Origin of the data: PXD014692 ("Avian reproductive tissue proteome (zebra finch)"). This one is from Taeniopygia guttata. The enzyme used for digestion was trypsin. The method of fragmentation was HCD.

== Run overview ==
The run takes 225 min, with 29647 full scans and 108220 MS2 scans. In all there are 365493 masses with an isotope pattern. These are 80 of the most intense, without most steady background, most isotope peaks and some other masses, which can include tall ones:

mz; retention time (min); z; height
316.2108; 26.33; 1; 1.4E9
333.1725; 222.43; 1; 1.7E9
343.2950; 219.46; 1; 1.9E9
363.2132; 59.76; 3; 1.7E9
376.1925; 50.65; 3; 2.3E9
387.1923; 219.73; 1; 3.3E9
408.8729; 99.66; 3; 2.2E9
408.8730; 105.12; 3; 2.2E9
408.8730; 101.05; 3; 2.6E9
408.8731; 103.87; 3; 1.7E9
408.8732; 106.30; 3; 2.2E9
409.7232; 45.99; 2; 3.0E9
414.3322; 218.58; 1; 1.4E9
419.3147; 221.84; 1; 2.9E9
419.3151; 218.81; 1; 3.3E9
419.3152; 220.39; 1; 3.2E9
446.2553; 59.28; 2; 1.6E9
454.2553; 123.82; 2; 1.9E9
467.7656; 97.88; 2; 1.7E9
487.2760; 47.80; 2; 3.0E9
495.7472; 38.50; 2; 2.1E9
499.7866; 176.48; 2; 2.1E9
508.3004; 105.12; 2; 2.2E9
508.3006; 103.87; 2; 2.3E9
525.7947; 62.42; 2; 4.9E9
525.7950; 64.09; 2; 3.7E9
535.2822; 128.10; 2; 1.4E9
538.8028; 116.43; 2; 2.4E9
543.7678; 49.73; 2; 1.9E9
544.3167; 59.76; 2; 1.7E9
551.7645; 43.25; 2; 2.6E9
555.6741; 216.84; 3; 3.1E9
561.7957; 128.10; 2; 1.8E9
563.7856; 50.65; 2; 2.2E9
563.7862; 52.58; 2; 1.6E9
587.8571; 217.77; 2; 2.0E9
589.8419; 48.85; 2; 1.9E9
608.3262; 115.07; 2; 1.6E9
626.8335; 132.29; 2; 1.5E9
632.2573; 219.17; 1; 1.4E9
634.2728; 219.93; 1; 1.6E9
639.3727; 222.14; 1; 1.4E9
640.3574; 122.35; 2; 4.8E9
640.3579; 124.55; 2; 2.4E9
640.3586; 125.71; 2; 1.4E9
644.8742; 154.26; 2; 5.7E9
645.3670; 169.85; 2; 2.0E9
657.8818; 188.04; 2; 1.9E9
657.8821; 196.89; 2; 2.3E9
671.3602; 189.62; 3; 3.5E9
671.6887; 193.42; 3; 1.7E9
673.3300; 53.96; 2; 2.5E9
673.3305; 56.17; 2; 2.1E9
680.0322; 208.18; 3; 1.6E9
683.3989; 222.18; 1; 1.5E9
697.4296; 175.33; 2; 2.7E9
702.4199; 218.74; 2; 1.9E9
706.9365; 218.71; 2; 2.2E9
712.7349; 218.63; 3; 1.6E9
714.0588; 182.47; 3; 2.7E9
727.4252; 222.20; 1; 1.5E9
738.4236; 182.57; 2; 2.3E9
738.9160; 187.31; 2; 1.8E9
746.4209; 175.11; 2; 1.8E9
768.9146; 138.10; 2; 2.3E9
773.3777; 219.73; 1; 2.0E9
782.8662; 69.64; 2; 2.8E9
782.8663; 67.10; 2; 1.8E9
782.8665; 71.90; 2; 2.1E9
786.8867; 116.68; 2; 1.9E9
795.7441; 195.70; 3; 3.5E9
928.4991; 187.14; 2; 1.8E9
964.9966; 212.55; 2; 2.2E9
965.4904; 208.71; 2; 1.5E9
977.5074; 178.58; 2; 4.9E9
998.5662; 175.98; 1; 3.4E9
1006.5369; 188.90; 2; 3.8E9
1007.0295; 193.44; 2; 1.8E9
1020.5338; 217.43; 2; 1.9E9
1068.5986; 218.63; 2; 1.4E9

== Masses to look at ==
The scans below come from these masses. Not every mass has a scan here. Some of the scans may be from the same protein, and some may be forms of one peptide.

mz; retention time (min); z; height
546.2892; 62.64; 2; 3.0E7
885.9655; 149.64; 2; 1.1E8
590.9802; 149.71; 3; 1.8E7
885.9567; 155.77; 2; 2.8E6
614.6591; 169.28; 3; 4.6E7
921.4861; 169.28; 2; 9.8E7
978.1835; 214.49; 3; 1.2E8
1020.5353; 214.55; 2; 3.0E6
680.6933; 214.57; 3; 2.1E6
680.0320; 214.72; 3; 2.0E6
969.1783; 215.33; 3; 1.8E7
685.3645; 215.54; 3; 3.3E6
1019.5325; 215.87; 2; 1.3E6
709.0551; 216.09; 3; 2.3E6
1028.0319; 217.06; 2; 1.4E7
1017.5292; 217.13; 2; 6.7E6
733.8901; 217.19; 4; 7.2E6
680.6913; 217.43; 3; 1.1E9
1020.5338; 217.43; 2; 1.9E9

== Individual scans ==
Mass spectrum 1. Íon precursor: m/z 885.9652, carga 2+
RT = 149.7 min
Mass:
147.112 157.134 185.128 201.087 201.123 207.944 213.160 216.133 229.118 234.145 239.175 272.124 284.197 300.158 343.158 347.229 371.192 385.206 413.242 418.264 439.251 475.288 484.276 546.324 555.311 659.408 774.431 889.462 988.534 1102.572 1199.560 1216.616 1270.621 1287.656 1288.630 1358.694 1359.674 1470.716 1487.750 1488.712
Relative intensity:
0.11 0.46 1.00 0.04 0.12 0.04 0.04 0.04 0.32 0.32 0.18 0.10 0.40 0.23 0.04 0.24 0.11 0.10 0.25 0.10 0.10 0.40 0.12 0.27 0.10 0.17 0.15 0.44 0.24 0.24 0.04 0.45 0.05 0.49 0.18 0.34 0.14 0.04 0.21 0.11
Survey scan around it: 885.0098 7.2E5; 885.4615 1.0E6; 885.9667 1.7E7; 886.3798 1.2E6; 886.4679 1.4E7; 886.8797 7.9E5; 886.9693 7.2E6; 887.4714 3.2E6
Explained peaks:
- y1+, 147.11
- y2+, 234.15
- y3+, 347.23
- y4+, 418.26
- y5+, 475.29
- y6+, 546.32
- y7+, 659.41
- y8+, 774.43
- y9+, 889.46
- y10+, 988.53
- y11+, 1102.57
- y12+, 1216.62
- y13+, 1287.66
- y14+, 1358.69
- b2+, 185.13
- b3+, 284.20
- b4+, 413.24
- b5+, 484.28
- b6+, 555.31
- y2-H2O+, 216.13
- y13-NH3+, 1270.62
- y15-NH3+, 1470.72
- a2+, 157.13
- EA internal, 201.09
- LS internal, 201.12
- LV internal, 213.16
- VE internal, 229.12
- EAA internal, 272.12
- VEA internal, 300.16
- VEAA internal, 371.19
Sequence: ALVEAANNVDDLAGALSK
Confidence in the match: almost certain
From: Hemoglobin alpha, subunit A (HBAA, B5G3P7) (or a close relative)

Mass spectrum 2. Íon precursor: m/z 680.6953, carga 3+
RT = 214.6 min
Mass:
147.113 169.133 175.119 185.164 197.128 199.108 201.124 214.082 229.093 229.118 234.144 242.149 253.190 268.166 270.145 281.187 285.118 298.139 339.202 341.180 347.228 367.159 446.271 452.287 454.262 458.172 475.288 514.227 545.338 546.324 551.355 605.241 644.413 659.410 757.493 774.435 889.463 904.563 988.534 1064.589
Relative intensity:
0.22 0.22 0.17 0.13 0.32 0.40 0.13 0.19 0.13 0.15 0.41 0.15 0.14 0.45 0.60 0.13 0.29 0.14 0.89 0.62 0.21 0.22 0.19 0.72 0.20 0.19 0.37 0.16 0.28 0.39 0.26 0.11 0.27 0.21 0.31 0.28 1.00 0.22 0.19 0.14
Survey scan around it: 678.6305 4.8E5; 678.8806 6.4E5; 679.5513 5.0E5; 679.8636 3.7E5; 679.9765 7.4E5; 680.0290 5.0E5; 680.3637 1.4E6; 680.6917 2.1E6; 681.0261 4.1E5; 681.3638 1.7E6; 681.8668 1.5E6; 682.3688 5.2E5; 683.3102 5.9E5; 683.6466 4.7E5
Against scan 1, this peptide measures about 269.15 Da heavier. Shared peaks include that scan's y2+, y3+, y5+, y6+, y7+, y8+, y9+ and y10+.
Explained peaks:
- y1+, 147.11
- y2+, 234.14
- y3+, 347.23
- y5+, 475.29
- y6+, 546.32
- y7+, 659.41
- y8+, 774.44
- y9+, 889.46
- y10+, 988.53
- b2+, 199.11
- b3+, 270.15
- b4+, 341.18
- b5+, 454.26
- y4-NH3++, 201.12
- a3+, 242.15
- NN internal, 229.09
- VE internal, 229.12
Sequence: (fo)-VAAALVEAANNVDDLAGALSK
Confidence in the match: highly likely
From: Hemoglobin alpha, subunit A (HBAA, B5G3P7) (or a close relative)

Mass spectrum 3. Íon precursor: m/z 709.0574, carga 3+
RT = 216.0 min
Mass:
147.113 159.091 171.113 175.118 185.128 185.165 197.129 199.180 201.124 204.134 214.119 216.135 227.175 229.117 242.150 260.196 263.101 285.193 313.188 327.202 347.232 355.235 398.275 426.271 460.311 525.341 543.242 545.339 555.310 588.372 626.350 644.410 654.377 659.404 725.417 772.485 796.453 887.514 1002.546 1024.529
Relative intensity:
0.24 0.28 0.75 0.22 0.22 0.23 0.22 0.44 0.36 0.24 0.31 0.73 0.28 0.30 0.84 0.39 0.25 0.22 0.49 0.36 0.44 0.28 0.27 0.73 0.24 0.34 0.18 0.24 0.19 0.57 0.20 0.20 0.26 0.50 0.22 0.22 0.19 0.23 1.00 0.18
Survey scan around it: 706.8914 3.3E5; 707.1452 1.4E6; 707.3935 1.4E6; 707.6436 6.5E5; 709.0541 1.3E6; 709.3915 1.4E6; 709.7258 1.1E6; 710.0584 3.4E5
Explained peaks:
- y2+, 260.20
- y3+, 347.23
- y4+, 460.31
- y6+, 588.37
- y7+, 659.40
- y8+, 772.49
- y9+, 887.51
- y10+, 1002.55
- b2+, 171.11
- b3+, 242.15
- b4+, 313.19
- b5+, 426.27
- b6+, 525.34
- b7+, 654.38
- b8+, 725.42
- b9+, 796.45
- b11+, 1024.53
- a4+, 285.19
- a5+, 398.28
- AL internal, 185.13
- LS internal, 201.12
- NV internal, 214.12
- SK internal, 216.14
- VE internal, 229.12
- AAAL internal, 327.20
- AALV internal, 355.24
Sequence: VAAALVEAANNVDDLAGALSKL
Confidence in the match: almost certain
From: Hemoglobin alpha, subunit A (HBAA, B5G3P7) (or a close relative)

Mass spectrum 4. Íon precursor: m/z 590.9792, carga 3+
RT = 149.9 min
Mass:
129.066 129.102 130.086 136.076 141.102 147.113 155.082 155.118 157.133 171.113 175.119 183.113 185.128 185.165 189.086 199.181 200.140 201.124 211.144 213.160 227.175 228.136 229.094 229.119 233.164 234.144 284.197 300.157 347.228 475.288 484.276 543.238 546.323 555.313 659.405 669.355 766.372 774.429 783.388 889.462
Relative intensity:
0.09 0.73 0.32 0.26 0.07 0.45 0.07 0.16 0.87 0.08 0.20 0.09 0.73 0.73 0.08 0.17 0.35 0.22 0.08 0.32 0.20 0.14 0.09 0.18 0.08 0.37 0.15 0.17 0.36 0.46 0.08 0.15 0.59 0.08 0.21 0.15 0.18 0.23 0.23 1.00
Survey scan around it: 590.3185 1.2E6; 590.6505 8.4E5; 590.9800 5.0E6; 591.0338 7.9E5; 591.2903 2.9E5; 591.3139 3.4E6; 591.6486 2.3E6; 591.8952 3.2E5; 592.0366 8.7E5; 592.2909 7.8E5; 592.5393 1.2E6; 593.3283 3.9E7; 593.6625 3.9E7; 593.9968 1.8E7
Same neutral mass as scan 1, at another charge and at about the same time. The peaks in common include scan 1's y1+, y2+, y3+, y5+, y6+, y7+, y8+ and y9+.
Explained peaks:
- y1+, 147.11
- y2+, 234.14
- y3+, 347.23
- y5+, 475.29
- y6+, 546.32
- y7+, 659.41
- y8+, 774.43
- y9+, 889.46
- b2+, 185.13
- b3+, 284.20
- b5+, 484.28
- b6+, 555.31
- b7+, 669.36
- y1-H2O+, 129.10
- y1-NH3+, 130.09
- y4-NH3++, 201.12
- b8-NH3+, 766.37
- a2+, 157.13
- AG internal, 129.07
- LV-CO internal, 185.17
- LV internal, 213.16
- NN internal, 229.09
- VE internal, 229.12
- VEA internal, 300.16
Sequence: ALVEAANNVDDLAGALSK
Confidence in the match: almost certain
From: Hemoglobin alpha, subunit A (HBAA, B5G3P7) (or a close relative)

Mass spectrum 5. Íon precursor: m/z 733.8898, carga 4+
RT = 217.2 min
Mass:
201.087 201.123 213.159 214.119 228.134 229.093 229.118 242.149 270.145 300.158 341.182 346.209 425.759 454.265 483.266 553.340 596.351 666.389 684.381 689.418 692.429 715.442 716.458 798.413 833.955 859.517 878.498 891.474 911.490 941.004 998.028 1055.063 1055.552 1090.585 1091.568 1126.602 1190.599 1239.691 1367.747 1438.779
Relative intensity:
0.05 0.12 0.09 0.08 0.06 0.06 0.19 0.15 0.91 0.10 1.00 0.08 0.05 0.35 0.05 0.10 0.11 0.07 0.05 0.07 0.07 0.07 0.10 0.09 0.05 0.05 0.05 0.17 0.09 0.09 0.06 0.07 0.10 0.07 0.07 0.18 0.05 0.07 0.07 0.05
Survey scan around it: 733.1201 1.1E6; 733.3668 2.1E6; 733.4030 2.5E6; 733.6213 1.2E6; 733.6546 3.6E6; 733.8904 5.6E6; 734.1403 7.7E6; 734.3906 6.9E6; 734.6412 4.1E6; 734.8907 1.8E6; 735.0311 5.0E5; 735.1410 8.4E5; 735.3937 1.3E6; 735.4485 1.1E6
Against scan 2, this peptide measures about 892.47 Da heavier. Recurring here: that scan's b3+, b4+ and b5+. Moved by the same mass: that scan's y2+ to 1126.60 (y10+ here), y3+ to 1239.69 (y11+ here), y5+ to 1367.75 (y13+ here), y6+ to 1438.78 (y14+ here).
Explained peaks:
- y3+, 346.21
- y4+, 483.27
- y5+, 596.35
- y7+, 798.41
- y8+, 911.49
- y10+, 1126.60
- y11+, 1239.69
- y13+, 1367.75
- y13++, 684.38
- y14+, 1438.78
- y16++, 833.96
- y17++, 891.47
- y18++, 941.00
- y19++, 998.03
- y20++, 1055.06
- y21++, 1090.59
- y23++, 1190.60
- b3+, 270.15
- b4+, 341.18
- b5+, 454.27
- b6+, 553.34
- a3+, 242.15
- EA internal, 201.09
- LS internal, 201.12
- LV internal, 213.16
- NV internal, 214.12
- NN internal, 229.09
- VE internal, 229.12
Sequence: (fo)-VAAALVEAANNVDDLAGALSKLSDLHAQK
Confidence in the match: highly likely
From: Hemoglobin alpha, subunit A (HBAA, B5G3P7) (or a close relative)

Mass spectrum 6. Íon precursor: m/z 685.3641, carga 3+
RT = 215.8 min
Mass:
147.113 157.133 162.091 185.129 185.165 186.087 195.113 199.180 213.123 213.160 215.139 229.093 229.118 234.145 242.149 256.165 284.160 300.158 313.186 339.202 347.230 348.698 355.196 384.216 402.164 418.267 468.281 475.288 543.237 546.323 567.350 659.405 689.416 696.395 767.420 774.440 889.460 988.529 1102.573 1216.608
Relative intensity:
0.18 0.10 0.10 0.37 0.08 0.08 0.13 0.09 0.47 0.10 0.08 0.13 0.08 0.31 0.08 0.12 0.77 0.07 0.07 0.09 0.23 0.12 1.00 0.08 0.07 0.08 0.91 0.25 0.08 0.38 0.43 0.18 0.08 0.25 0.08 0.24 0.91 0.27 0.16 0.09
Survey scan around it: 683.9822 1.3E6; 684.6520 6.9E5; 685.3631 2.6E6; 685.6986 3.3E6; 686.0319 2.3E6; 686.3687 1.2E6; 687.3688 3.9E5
Compared with scan 2, this peptide measures about 14.01 Da heavier. Recurring here: scan 2's y2+, y3+, y5+, y6+, y7+, y8+, y9+ and y10+. Shifted by that mass: scan 2's b4+ to 355.20.
Explained peaks:
- y1+, 147.11
- y2+, 234.15
- y3+, 347.23
- y4+, 418.27
- y5+, 475.29
- y6+, 546.32
- y7+, 659.41
- y8+, 774.44
- y9+, 889.46
- y10+, 988.53
- y11+, 1102.57
- y12+, 1216.61
- b2+, 213.12
- b3+, 284.16
- b4+, 355.20
- b5+, 468.28
- b6+, 567.35
- b7+, 696.40
- b2-H2O+, 195.11
- a2+, 185.13
- a3+, 256.17
- LV-CO internal, 185.17
- AN internal, 186.09
- LV internal, 213.16
- NN internal, 229.09
- VE internal, 229.12
- LAG internal, 242.15
- LAGA internal, 313.19
Sequence: (ac)-VAAALVEAANNVDDLAGALSK
Confidence in the match: highly likely
From: Hemoglobin alpha, subunit A (HBAA, B5G3P7) (or a close relative)

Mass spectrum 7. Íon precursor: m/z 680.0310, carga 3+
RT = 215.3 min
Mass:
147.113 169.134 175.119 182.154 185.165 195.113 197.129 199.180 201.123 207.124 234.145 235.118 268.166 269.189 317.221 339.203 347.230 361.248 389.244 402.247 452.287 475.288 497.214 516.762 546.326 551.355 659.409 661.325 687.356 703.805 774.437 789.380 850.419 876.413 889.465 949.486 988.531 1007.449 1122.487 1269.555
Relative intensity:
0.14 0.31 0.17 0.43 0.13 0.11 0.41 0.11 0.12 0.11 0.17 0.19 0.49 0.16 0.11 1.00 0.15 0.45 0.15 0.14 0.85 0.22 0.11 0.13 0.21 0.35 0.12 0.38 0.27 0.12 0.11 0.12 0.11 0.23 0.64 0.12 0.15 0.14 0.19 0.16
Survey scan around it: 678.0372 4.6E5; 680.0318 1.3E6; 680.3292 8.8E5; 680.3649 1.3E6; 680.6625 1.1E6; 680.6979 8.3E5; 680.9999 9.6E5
Compared with scan 2, the neutral mass is about 1.99 Da lighter. The peaks in common include that scan's y2+, y3+, y5+, y6+, y7+, y8+, y9+ and y10+.
Explained peaks:
- y1+, 147.11
- y2+, 234.15
- y3+, 347.23
- y5+, 475.29
- y6+, 546.33
- y7+, 659.41
- y8+, 774.44
- y9+, 889.47
- y10+, 988.53
- b2+, 197.13
- b3+, 268.17
- b4+, 339.20
- b5+, 452.29
- b6+, 551.36
- y4-NH3++, 201.12
- a2+, 169.13
Sequence: (+26)-VAAALVEAANNVDDLAGALSK
Confidence in the match: highly likely
From: Hemoglobin alpha, subunit A (HBAA, B5G3P7) (or a close relative)

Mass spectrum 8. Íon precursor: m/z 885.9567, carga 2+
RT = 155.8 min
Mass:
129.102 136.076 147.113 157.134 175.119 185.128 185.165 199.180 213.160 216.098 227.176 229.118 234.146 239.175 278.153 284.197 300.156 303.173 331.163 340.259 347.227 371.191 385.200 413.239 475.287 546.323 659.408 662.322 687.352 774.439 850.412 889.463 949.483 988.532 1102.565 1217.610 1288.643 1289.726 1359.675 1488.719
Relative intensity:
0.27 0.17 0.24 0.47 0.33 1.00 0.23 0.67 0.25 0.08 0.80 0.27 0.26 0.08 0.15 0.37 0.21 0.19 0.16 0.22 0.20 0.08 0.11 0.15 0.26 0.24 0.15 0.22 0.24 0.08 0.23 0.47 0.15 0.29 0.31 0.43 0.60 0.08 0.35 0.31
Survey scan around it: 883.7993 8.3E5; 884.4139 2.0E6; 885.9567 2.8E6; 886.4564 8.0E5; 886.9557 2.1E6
The same neutral mass as scan 4, in a different charge state, but 6 min later. Shared peaks include that scan's y1+, y2+, y3+, y5+, y6+, y7+, y8+ and y9+.
Explained peaks:
- y1+, 147.11
- y2+, 234.15
- y3+, 347.23
- y5+, 475.29
- y6+, 546.32
- y7+, 659.41
- y8+, 774.44
- y9+, 889.46
- y10+, 988.53
- y11+, 1102.57
- b2+, 185.13
- b3+, 284.20
- b4+, 413.24
- y1-H2O+, 129.10
- a2+, 157.13
- VEA internal, 300.16
- VEAA internal, 371.19
Sequence: ALVEAANNVDDLAGALSK
Confidence in the match: highly likely
From: Hemoglobin alpha, subunit A (HBAA, B5G3P7) (or a close relative)

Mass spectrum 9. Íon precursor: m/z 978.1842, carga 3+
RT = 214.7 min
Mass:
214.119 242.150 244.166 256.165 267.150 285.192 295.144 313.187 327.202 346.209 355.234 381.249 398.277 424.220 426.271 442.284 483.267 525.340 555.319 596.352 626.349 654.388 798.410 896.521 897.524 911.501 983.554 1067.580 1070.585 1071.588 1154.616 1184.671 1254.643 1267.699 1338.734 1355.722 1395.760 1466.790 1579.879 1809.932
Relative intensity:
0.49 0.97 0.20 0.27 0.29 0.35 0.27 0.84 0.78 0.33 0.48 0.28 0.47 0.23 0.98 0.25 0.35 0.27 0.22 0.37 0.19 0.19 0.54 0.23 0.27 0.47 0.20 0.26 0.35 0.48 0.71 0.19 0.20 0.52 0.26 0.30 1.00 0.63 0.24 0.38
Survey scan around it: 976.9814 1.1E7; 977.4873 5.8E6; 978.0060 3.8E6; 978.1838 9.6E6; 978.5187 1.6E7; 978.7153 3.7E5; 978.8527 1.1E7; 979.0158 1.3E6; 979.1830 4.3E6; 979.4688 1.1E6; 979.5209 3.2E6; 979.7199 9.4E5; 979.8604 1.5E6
The same neutral mass as scan 5, in a different charge state, but 2 min earlier. A modification may sit on another residue here, which would move the fragments between the two sites. Recurring here: that scan's y3+, y4+, y5+, y7+ and y8+.
Explained peaks:
- y3+, 346.21
- y4+, 483.27
- y5+, 596.35
- y7+, 798.41
- y8+, 911.50
- y9+, 1067.58
- y10+, 1154.62
- y11+, 1267.70
- y12+, 1338.73
- y13+, 1395.76
- y14+, 1466.79
- y15+, 1579.88
- y17+, 1809.93
- b3+, 242.15
- b4+, 313.19
- b5+, 426.27
- b6+, 525.34
- b7+, 654.39
- a4+, 285.19
- a5+, 398.28
- NV internal, 214.12
- AAL internal, 256.17
- AAAL internal, 327.20
- AALV internal, 355.23
Sequence: VAAALVEAANNVDDLAGALSK(fo)LSDLHAQK
Confidence in the match: more likely than not
Other candidates: VAAALVEAANNVDDLAGALS(fo)KLSDLHAQK (less likely)
Same sequence; the site is what is uncertain.
From: Hemoglobin alpha, subunit A (HBAA, B5G3P7) (or a close relative)

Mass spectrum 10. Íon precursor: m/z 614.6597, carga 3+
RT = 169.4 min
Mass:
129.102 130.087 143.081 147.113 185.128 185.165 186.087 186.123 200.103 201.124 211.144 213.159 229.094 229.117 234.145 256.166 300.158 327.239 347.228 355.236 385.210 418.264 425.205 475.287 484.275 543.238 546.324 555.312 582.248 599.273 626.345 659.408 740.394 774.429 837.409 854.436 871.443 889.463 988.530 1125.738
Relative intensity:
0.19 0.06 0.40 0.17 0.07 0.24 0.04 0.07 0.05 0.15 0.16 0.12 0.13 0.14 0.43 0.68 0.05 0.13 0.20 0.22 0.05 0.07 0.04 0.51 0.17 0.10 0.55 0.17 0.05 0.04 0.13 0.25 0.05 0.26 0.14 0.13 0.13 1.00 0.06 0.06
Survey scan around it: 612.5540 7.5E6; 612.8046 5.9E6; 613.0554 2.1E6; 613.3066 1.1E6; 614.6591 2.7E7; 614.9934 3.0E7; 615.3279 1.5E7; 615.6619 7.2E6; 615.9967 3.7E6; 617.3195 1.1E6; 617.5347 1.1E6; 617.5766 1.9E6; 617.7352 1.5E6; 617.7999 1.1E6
Relative to scan 1, this peptide measures about 71.04 Da heavier. Shared peaks include scan 1's y3+, y4+, y5+, y6+, y7+, y8+, y9+ and y10+. Moved by the same mass: scan 1's b2+ to 256.17 (b3+ here), b3+ to 355.24 (b4+ here), b4+ to 484.28 (b5+ here), b5+ to 555.31 (b6+ here), b6+ to 626.35 (b7+ here).
Explained peaks:
- y1+, 147.11
- y2+, 234.15
- y3+, 347.23
- y4+, 418.26
- y5+, 475.29
- y6+, 546.32
- y7+, 659.41
- y8+, 774.43
- y9+, 889.46
- y10+, 988.53
- b2+, 143.08
- b3+, 256.17
- b4+, 355.24
- b5+, 484.28
- b6+, 555.31
- b7+, 626.35
- b8+, 740.39
- b9+, 854.44
- y1-H2O+, 129.10
- y1-NH3+, 130.09
- y4-NH3++, 201.12
- y9-H2O+, 871.44
- b9-NH3+, 837.41
- a4+, 327.24
- AL internal, 185.13
- LV-CO internal, 185.17
- AN internal, 186.09
- AGA internal, 200.10
- LV internal, 213.16
- NN internal, 229.09
- VE internal, 229.12
- VEA internal, 300.16
Sequence: AALVEAANNVDDLAGALSK
Confidence in the match: almost certain
From: Hemoglobin alpha, subunit A (HBAA, B5G3P7) (or a close relative)

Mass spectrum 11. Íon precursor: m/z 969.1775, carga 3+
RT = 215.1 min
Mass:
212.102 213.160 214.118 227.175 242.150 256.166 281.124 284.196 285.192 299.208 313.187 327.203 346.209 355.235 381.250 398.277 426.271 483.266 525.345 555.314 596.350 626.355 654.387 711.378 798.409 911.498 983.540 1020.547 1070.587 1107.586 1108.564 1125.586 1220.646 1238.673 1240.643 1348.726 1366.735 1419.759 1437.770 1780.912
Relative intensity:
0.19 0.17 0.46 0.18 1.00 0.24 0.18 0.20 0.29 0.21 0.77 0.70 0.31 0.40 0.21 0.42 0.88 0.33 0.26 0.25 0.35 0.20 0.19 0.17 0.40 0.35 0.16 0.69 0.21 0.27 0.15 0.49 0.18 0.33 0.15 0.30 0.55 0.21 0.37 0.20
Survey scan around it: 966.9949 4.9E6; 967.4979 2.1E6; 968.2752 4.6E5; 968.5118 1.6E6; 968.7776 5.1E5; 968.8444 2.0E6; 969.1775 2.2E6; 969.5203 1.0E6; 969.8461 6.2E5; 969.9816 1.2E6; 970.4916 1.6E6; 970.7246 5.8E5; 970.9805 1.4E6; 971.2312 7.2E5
Explained peaks:
- y3+, 346.21
- y4+, 483.27
- y5+, 596.35
- y6+, 711.38
- y7+, 798.41
- y24++, 1240.64
- b3+, 242.15
- b4+, 313.19
- b5+, 426.27
- b6+, 525.35
- b7+, 654.39
- a4+, 285.19
- a5+, 398.28
- AAA internal, 214.12
- AAL internal, 256.17
- ALV internal, 284.20
- AAAL internal, 327.20
- AALV internal, 355.24
Sequence: VAAALVEAAN(deam)NVDDLAGALSKLSDLHAQK
Confidence in the match: about even
Other candidates: VAAALVEAANN(deam)VDDLAGALSKLSDLHAQK (less likely)
Same sequence; the site is what is uncertain.
From: Hemoglobin alpha, subunit A (HBAA, B5G3P7) (or a close relative), if the peptide is right

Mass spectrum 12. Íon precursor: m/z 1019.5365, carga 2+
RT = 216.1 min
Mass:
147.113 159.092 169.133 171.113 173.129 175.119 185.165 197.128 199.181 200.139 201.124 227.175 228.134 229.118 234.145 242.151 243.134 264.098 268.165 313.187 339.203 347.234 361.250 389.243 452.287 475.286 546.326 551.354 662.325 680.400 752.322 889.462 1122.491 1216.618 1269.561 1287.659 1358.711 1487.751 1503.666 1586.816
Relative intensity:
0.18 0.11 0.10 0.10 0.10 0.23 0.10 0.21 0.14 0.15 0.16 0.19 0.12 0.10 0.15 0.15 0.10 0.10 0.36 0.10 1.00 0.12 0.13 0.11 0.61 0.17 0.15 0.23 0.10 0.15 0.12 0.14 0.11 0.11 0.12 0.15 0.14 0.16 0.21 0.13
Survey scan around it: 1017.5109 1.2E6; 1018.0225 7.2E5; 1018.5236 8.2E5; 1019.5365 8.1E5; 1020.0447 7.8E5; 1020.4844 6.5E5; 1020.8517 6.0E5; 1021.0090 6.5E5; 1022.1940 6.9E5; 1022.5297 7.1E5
The same neutral mass as scan 7, at another charge. Recurring here: that scan's b5+, b6+, y1+, y2+, y3+, y5+, y6+ and y9+.
Explained peaks:
- y1+, 147.11
- y2+, 234.15
- y3+, 347.23
- y5+, 475.29
- y6+, 546.33
- y9+, 889.46
- y12+, 1216.62
- y13+, 1287.66
- y15+, 1487.75
- y16+, 1586.82
- b2+, 197.13
- b3+, 268.17
- b4+, 339.20
- b5+, 452.29
- b6+, 551.35
- b7+, 680.40
- a2+, 169.13
- LS-CO internal, 173.13
- LS internal, 201.12
- VE internal, 229.12
- LAG internal, 242.15
- LAGA internal, 313.19
Sequence: (+26)-VAAALVEAANNVDDLAGALSK
Confidence in the match: highly likely
From: Hemoglobin alpha, subunit A (HBAA, B5G3P7) (or a close relative)

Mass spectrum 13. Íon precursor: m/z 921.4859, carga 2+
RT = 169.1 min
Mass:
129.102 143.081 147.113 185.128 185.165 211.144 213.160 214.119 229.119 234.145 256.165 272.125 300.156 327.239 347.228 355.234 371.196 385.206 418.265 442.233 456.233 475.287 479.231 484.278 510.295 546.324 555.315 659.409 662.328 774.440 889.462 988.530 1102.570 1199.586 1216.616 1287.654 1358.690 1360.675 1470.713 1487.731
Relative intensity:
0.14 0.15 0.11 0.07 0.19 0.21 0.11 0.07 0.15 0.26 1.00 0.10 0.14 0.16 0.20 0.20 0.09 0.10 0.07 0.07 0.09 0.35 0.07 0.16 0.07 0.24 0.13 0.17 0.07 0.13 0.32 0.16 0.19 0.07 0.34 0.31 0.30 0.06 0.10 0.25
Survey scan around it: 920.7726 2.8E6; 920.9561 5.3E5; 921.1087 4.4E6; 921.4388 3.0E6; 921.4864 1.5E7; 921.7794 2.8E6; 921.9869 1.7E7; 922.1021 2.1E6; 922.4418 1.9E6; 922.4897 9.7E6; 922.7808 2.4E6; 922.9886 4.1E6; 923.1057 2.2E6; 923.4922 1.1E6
Same neutral mass as scan 10, in a different charge state and at about the same time. Shared peaks include that scan's y3+, y4+, y5+, y6+, y7+, y8+, y9+ and y10+.
Explained peaks:
- y1+, 147.11
- y2+, 234.15
- y3+, 347.23
- y4+, 418.27
- y5+, 475.29
- y6+, 546.32
- y7+, 659.41
- y8+, 774.44
- y9+, 889.46
- y10+, 988.53
- y11+, 1102.57
- y12+, 1216.62
- y13+, 1287.65
- y14+, 1358.69
- y15+, 1487.73
- b2+, 143.08
- b3+, 256.17
- b4+, 355.23
- b5+, 484.28
- b6+, 555.32
- y1-H2O+, 129.10
- y12-NH3+, 1199.59
- y15-NH3+, 1470.71
- a4+, 327.24
- AL internal, 185.13
- LV-CO internal, 185.17
- LV internal, 213.16
- NV internal, 214.12
- VE internal, 229.12
- EAA internal, 272.13
- VEA internal, 300.16
Sequence: AALVEAANNVDDLAGALSK
Confidence in the match: almost certain
From: Hemoglobin alpha, subunit A (HBAA, B5G3P7) (or a close relative)

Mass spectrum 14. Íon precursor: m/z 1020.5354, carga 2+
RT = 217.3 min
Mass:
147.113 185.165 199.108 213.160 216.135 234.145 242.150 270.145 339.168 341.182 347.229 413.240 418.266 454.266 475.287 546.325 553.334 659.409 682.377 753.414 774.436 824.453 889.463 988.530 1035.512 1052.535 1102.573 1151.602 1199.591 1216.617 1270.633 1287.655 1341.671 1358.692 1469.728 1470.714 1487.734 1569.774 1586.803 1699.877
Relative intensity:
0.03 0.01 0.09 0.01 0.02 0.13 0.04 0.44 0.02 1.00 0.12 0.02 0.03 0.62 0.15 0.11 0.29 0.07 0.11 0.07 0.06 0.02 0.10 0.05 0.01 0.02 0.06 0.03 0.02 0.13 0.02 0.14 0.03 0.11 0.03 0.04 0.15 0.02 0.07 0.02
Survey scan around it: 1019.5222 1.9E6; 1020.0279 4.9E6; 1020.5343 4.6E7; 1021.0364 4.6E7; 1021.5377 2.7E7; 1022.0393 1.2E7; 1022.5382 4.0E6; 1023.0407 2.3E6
The same neutral mass as scan 2, in a different charge state, but 3 min later. Recurring here: scan 2's y2+, y3+, y5+, y6+, y7+, y8+, y9+ and y10+.
Explained peaks:
- y1+, 147.11
- y2+, 234.15
- y3+, 347.23
- y4+, 418.27
- y5+, 475.29
- y6+, 546.33
- y7+, 659.41
- y8+, 774.44
- y9+, 889.46
- y10+, 988.53
- y11+, 1102.57
- y12+, 1216.62
- y13+, 1287.66
- y14+, 1358.69
- y15+, 1487.73
- y16+, 1586.80
- y17+, 1699.88
- b2+, 199.11
- b3+, 270.15
- b4+, 341.18
- b5+, 454.27
- b6+, 553.33
- b7+, 682.38
- b8+, 753.41
- b9+, 824.45
- b11+, 1052.54
- b12+, 1151.60
- y2-H2O+, 216.14
- y12-NH3+, 1199.59
- y13-NH3+, 1270.63
- y14-NH3+, 1341.67
- y15-H2O+, 1469.73
- y15-NH3+, 1470.71
- y16-NH3+, 1569.77
- b11-NH3+, 1035.51
- a3+, 242.15
- LV-CO internal, 185.17
- LV internal, 213.16
- ALVE internal, 413.24
Sequence: (fo)-VAAALVEAANNVDDLAGALSK
Confidence in the match: highly likely
From: Hemoglobin alpha, subunit A (HBAA, B5G3P7) (or a close relative)

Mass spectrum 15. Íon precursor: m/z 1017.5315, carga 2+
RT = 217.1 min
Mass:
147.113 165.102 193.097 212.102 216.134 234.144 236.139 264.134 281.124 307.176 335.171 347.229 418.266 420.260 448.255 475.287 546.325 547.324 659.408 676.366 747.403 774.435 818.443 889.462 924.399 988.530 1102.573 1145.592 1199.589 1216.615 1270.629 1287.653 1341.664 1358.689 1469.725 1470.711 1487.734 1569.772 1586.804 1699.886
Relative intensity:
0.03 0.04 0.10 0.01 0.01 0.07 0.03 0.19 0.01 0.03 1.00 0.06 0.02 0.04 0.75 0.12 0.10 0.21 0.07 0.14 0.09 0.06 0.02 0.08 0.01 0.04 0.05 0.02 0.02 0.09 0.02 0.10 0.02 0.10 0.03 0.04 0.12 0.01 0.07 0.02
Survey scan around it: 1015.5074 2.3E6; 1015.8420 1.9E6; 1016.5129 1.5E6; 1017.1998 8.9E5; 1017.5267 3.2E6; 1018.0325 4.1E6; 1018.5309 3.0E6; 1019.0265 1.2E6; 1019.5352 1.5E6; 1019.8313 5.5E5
Explained peaks: no ion series assigned
Sequence: unassigned

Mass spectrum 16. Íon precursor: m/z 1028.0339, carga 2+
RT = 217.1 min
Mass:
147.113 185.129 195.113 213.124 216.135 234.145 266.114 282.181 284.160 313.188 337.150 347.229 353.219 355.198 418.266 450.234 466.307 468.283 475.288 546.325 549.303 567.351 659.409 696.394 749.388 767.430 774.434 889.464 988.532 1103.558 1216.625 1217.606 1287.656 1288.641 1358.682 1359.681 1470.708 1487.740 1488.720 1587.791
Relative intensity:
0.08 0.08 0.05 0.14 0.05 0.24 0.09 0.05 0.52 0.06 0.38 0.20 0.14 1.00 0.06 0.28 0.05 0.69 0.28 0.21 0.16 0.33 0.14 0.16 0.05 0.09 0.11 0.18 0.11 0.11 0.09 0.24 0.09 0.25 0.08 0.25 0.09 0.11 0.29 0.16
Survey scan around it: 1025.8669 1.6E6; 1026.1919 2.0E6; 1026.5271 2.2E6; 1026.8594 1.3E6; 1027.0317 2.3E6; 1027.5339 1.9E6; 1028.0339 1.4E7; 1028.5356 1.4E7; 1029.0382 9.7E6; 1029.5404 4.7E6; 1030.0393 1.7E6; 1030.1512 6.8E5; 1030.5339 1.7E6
Explained peaks: no ion series assigned
Sequence: unidentified

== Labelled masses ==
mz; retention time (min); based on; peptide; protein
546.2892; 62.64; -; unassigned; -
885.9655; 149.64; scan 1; ALVEAANNVDDLAGALSK; HBAA (or a close relative)
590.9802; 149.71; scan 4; ALVEAANNVDDLAGALSK; HBAA (or a close relative)
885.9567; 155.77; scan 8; ALVEAANNVDDLAGALSK; HBAA (or a close relative)
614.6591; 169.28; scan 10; AALVEAANNVDDLAGALSK; HBAA (or a close relative)
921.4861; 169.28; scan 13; AALVEAANNVDDLAGALSK; HBAA (or a close relative)
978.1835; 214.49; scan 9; VAAALVEAANNVDDLAGALSK(fo)LSDLHAQK (site uncertain); HBAA (or a close relative)
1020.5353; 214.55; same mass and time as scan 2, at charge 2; (fo)-VAAALVEAANNVDDLAGALSK; HBAA (or a close relative)
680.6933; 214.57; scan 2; (fo)-VAAALVEAANNVDDLAGALSK; HBAA (or a close relative)
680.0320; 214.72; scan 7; (+26)-VAAALVEAANNVDDLAGALSK; HBAA (or a close relative)
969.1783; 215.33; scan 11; VAAALVEAAN(deam)NVDDLAGALSKLSDLHAQK (only a guess); HBAA (or a close relative), if the peptide is right
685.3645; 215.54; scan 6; (ac)-VAAALVEAANNVDDLAGALSK; HBAA (or a close relative)
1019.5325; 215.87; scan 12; (+26)-VAAALVEAANNVDDLAGALSK; HBAA (or a close relative)
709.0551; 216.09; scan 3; VAAALVEAANNVDDLAGALSKL; HBAA (or a close relative)
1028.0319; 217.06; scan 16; unassigned; -
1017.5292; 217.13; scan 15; unassigned; -
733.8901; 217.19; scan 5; (fo)-VAAALVEAANNVDDLAGALSKLSDLHAQK; HBAA (or a close relative)
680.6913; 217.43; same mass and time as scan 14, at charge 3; (fo)-VAAALVEAANNVDDLAGALSK; HBAA (or a close relative)
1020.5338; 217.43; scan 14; (fo)-VAAALVEAANNVDDLAGALSK; HBAA (or a close relative)

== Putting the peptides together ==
- Scans 1, 2, 3, 4, 5, 6, 7, 8, 9, 10, 12, 13 and 14: 5 peptides of Hemoglobin alpha, subunit A (HBAA, B5G3P7). These scans cover residues 63-91 of its 142 residues. Scan 11 may belong here too.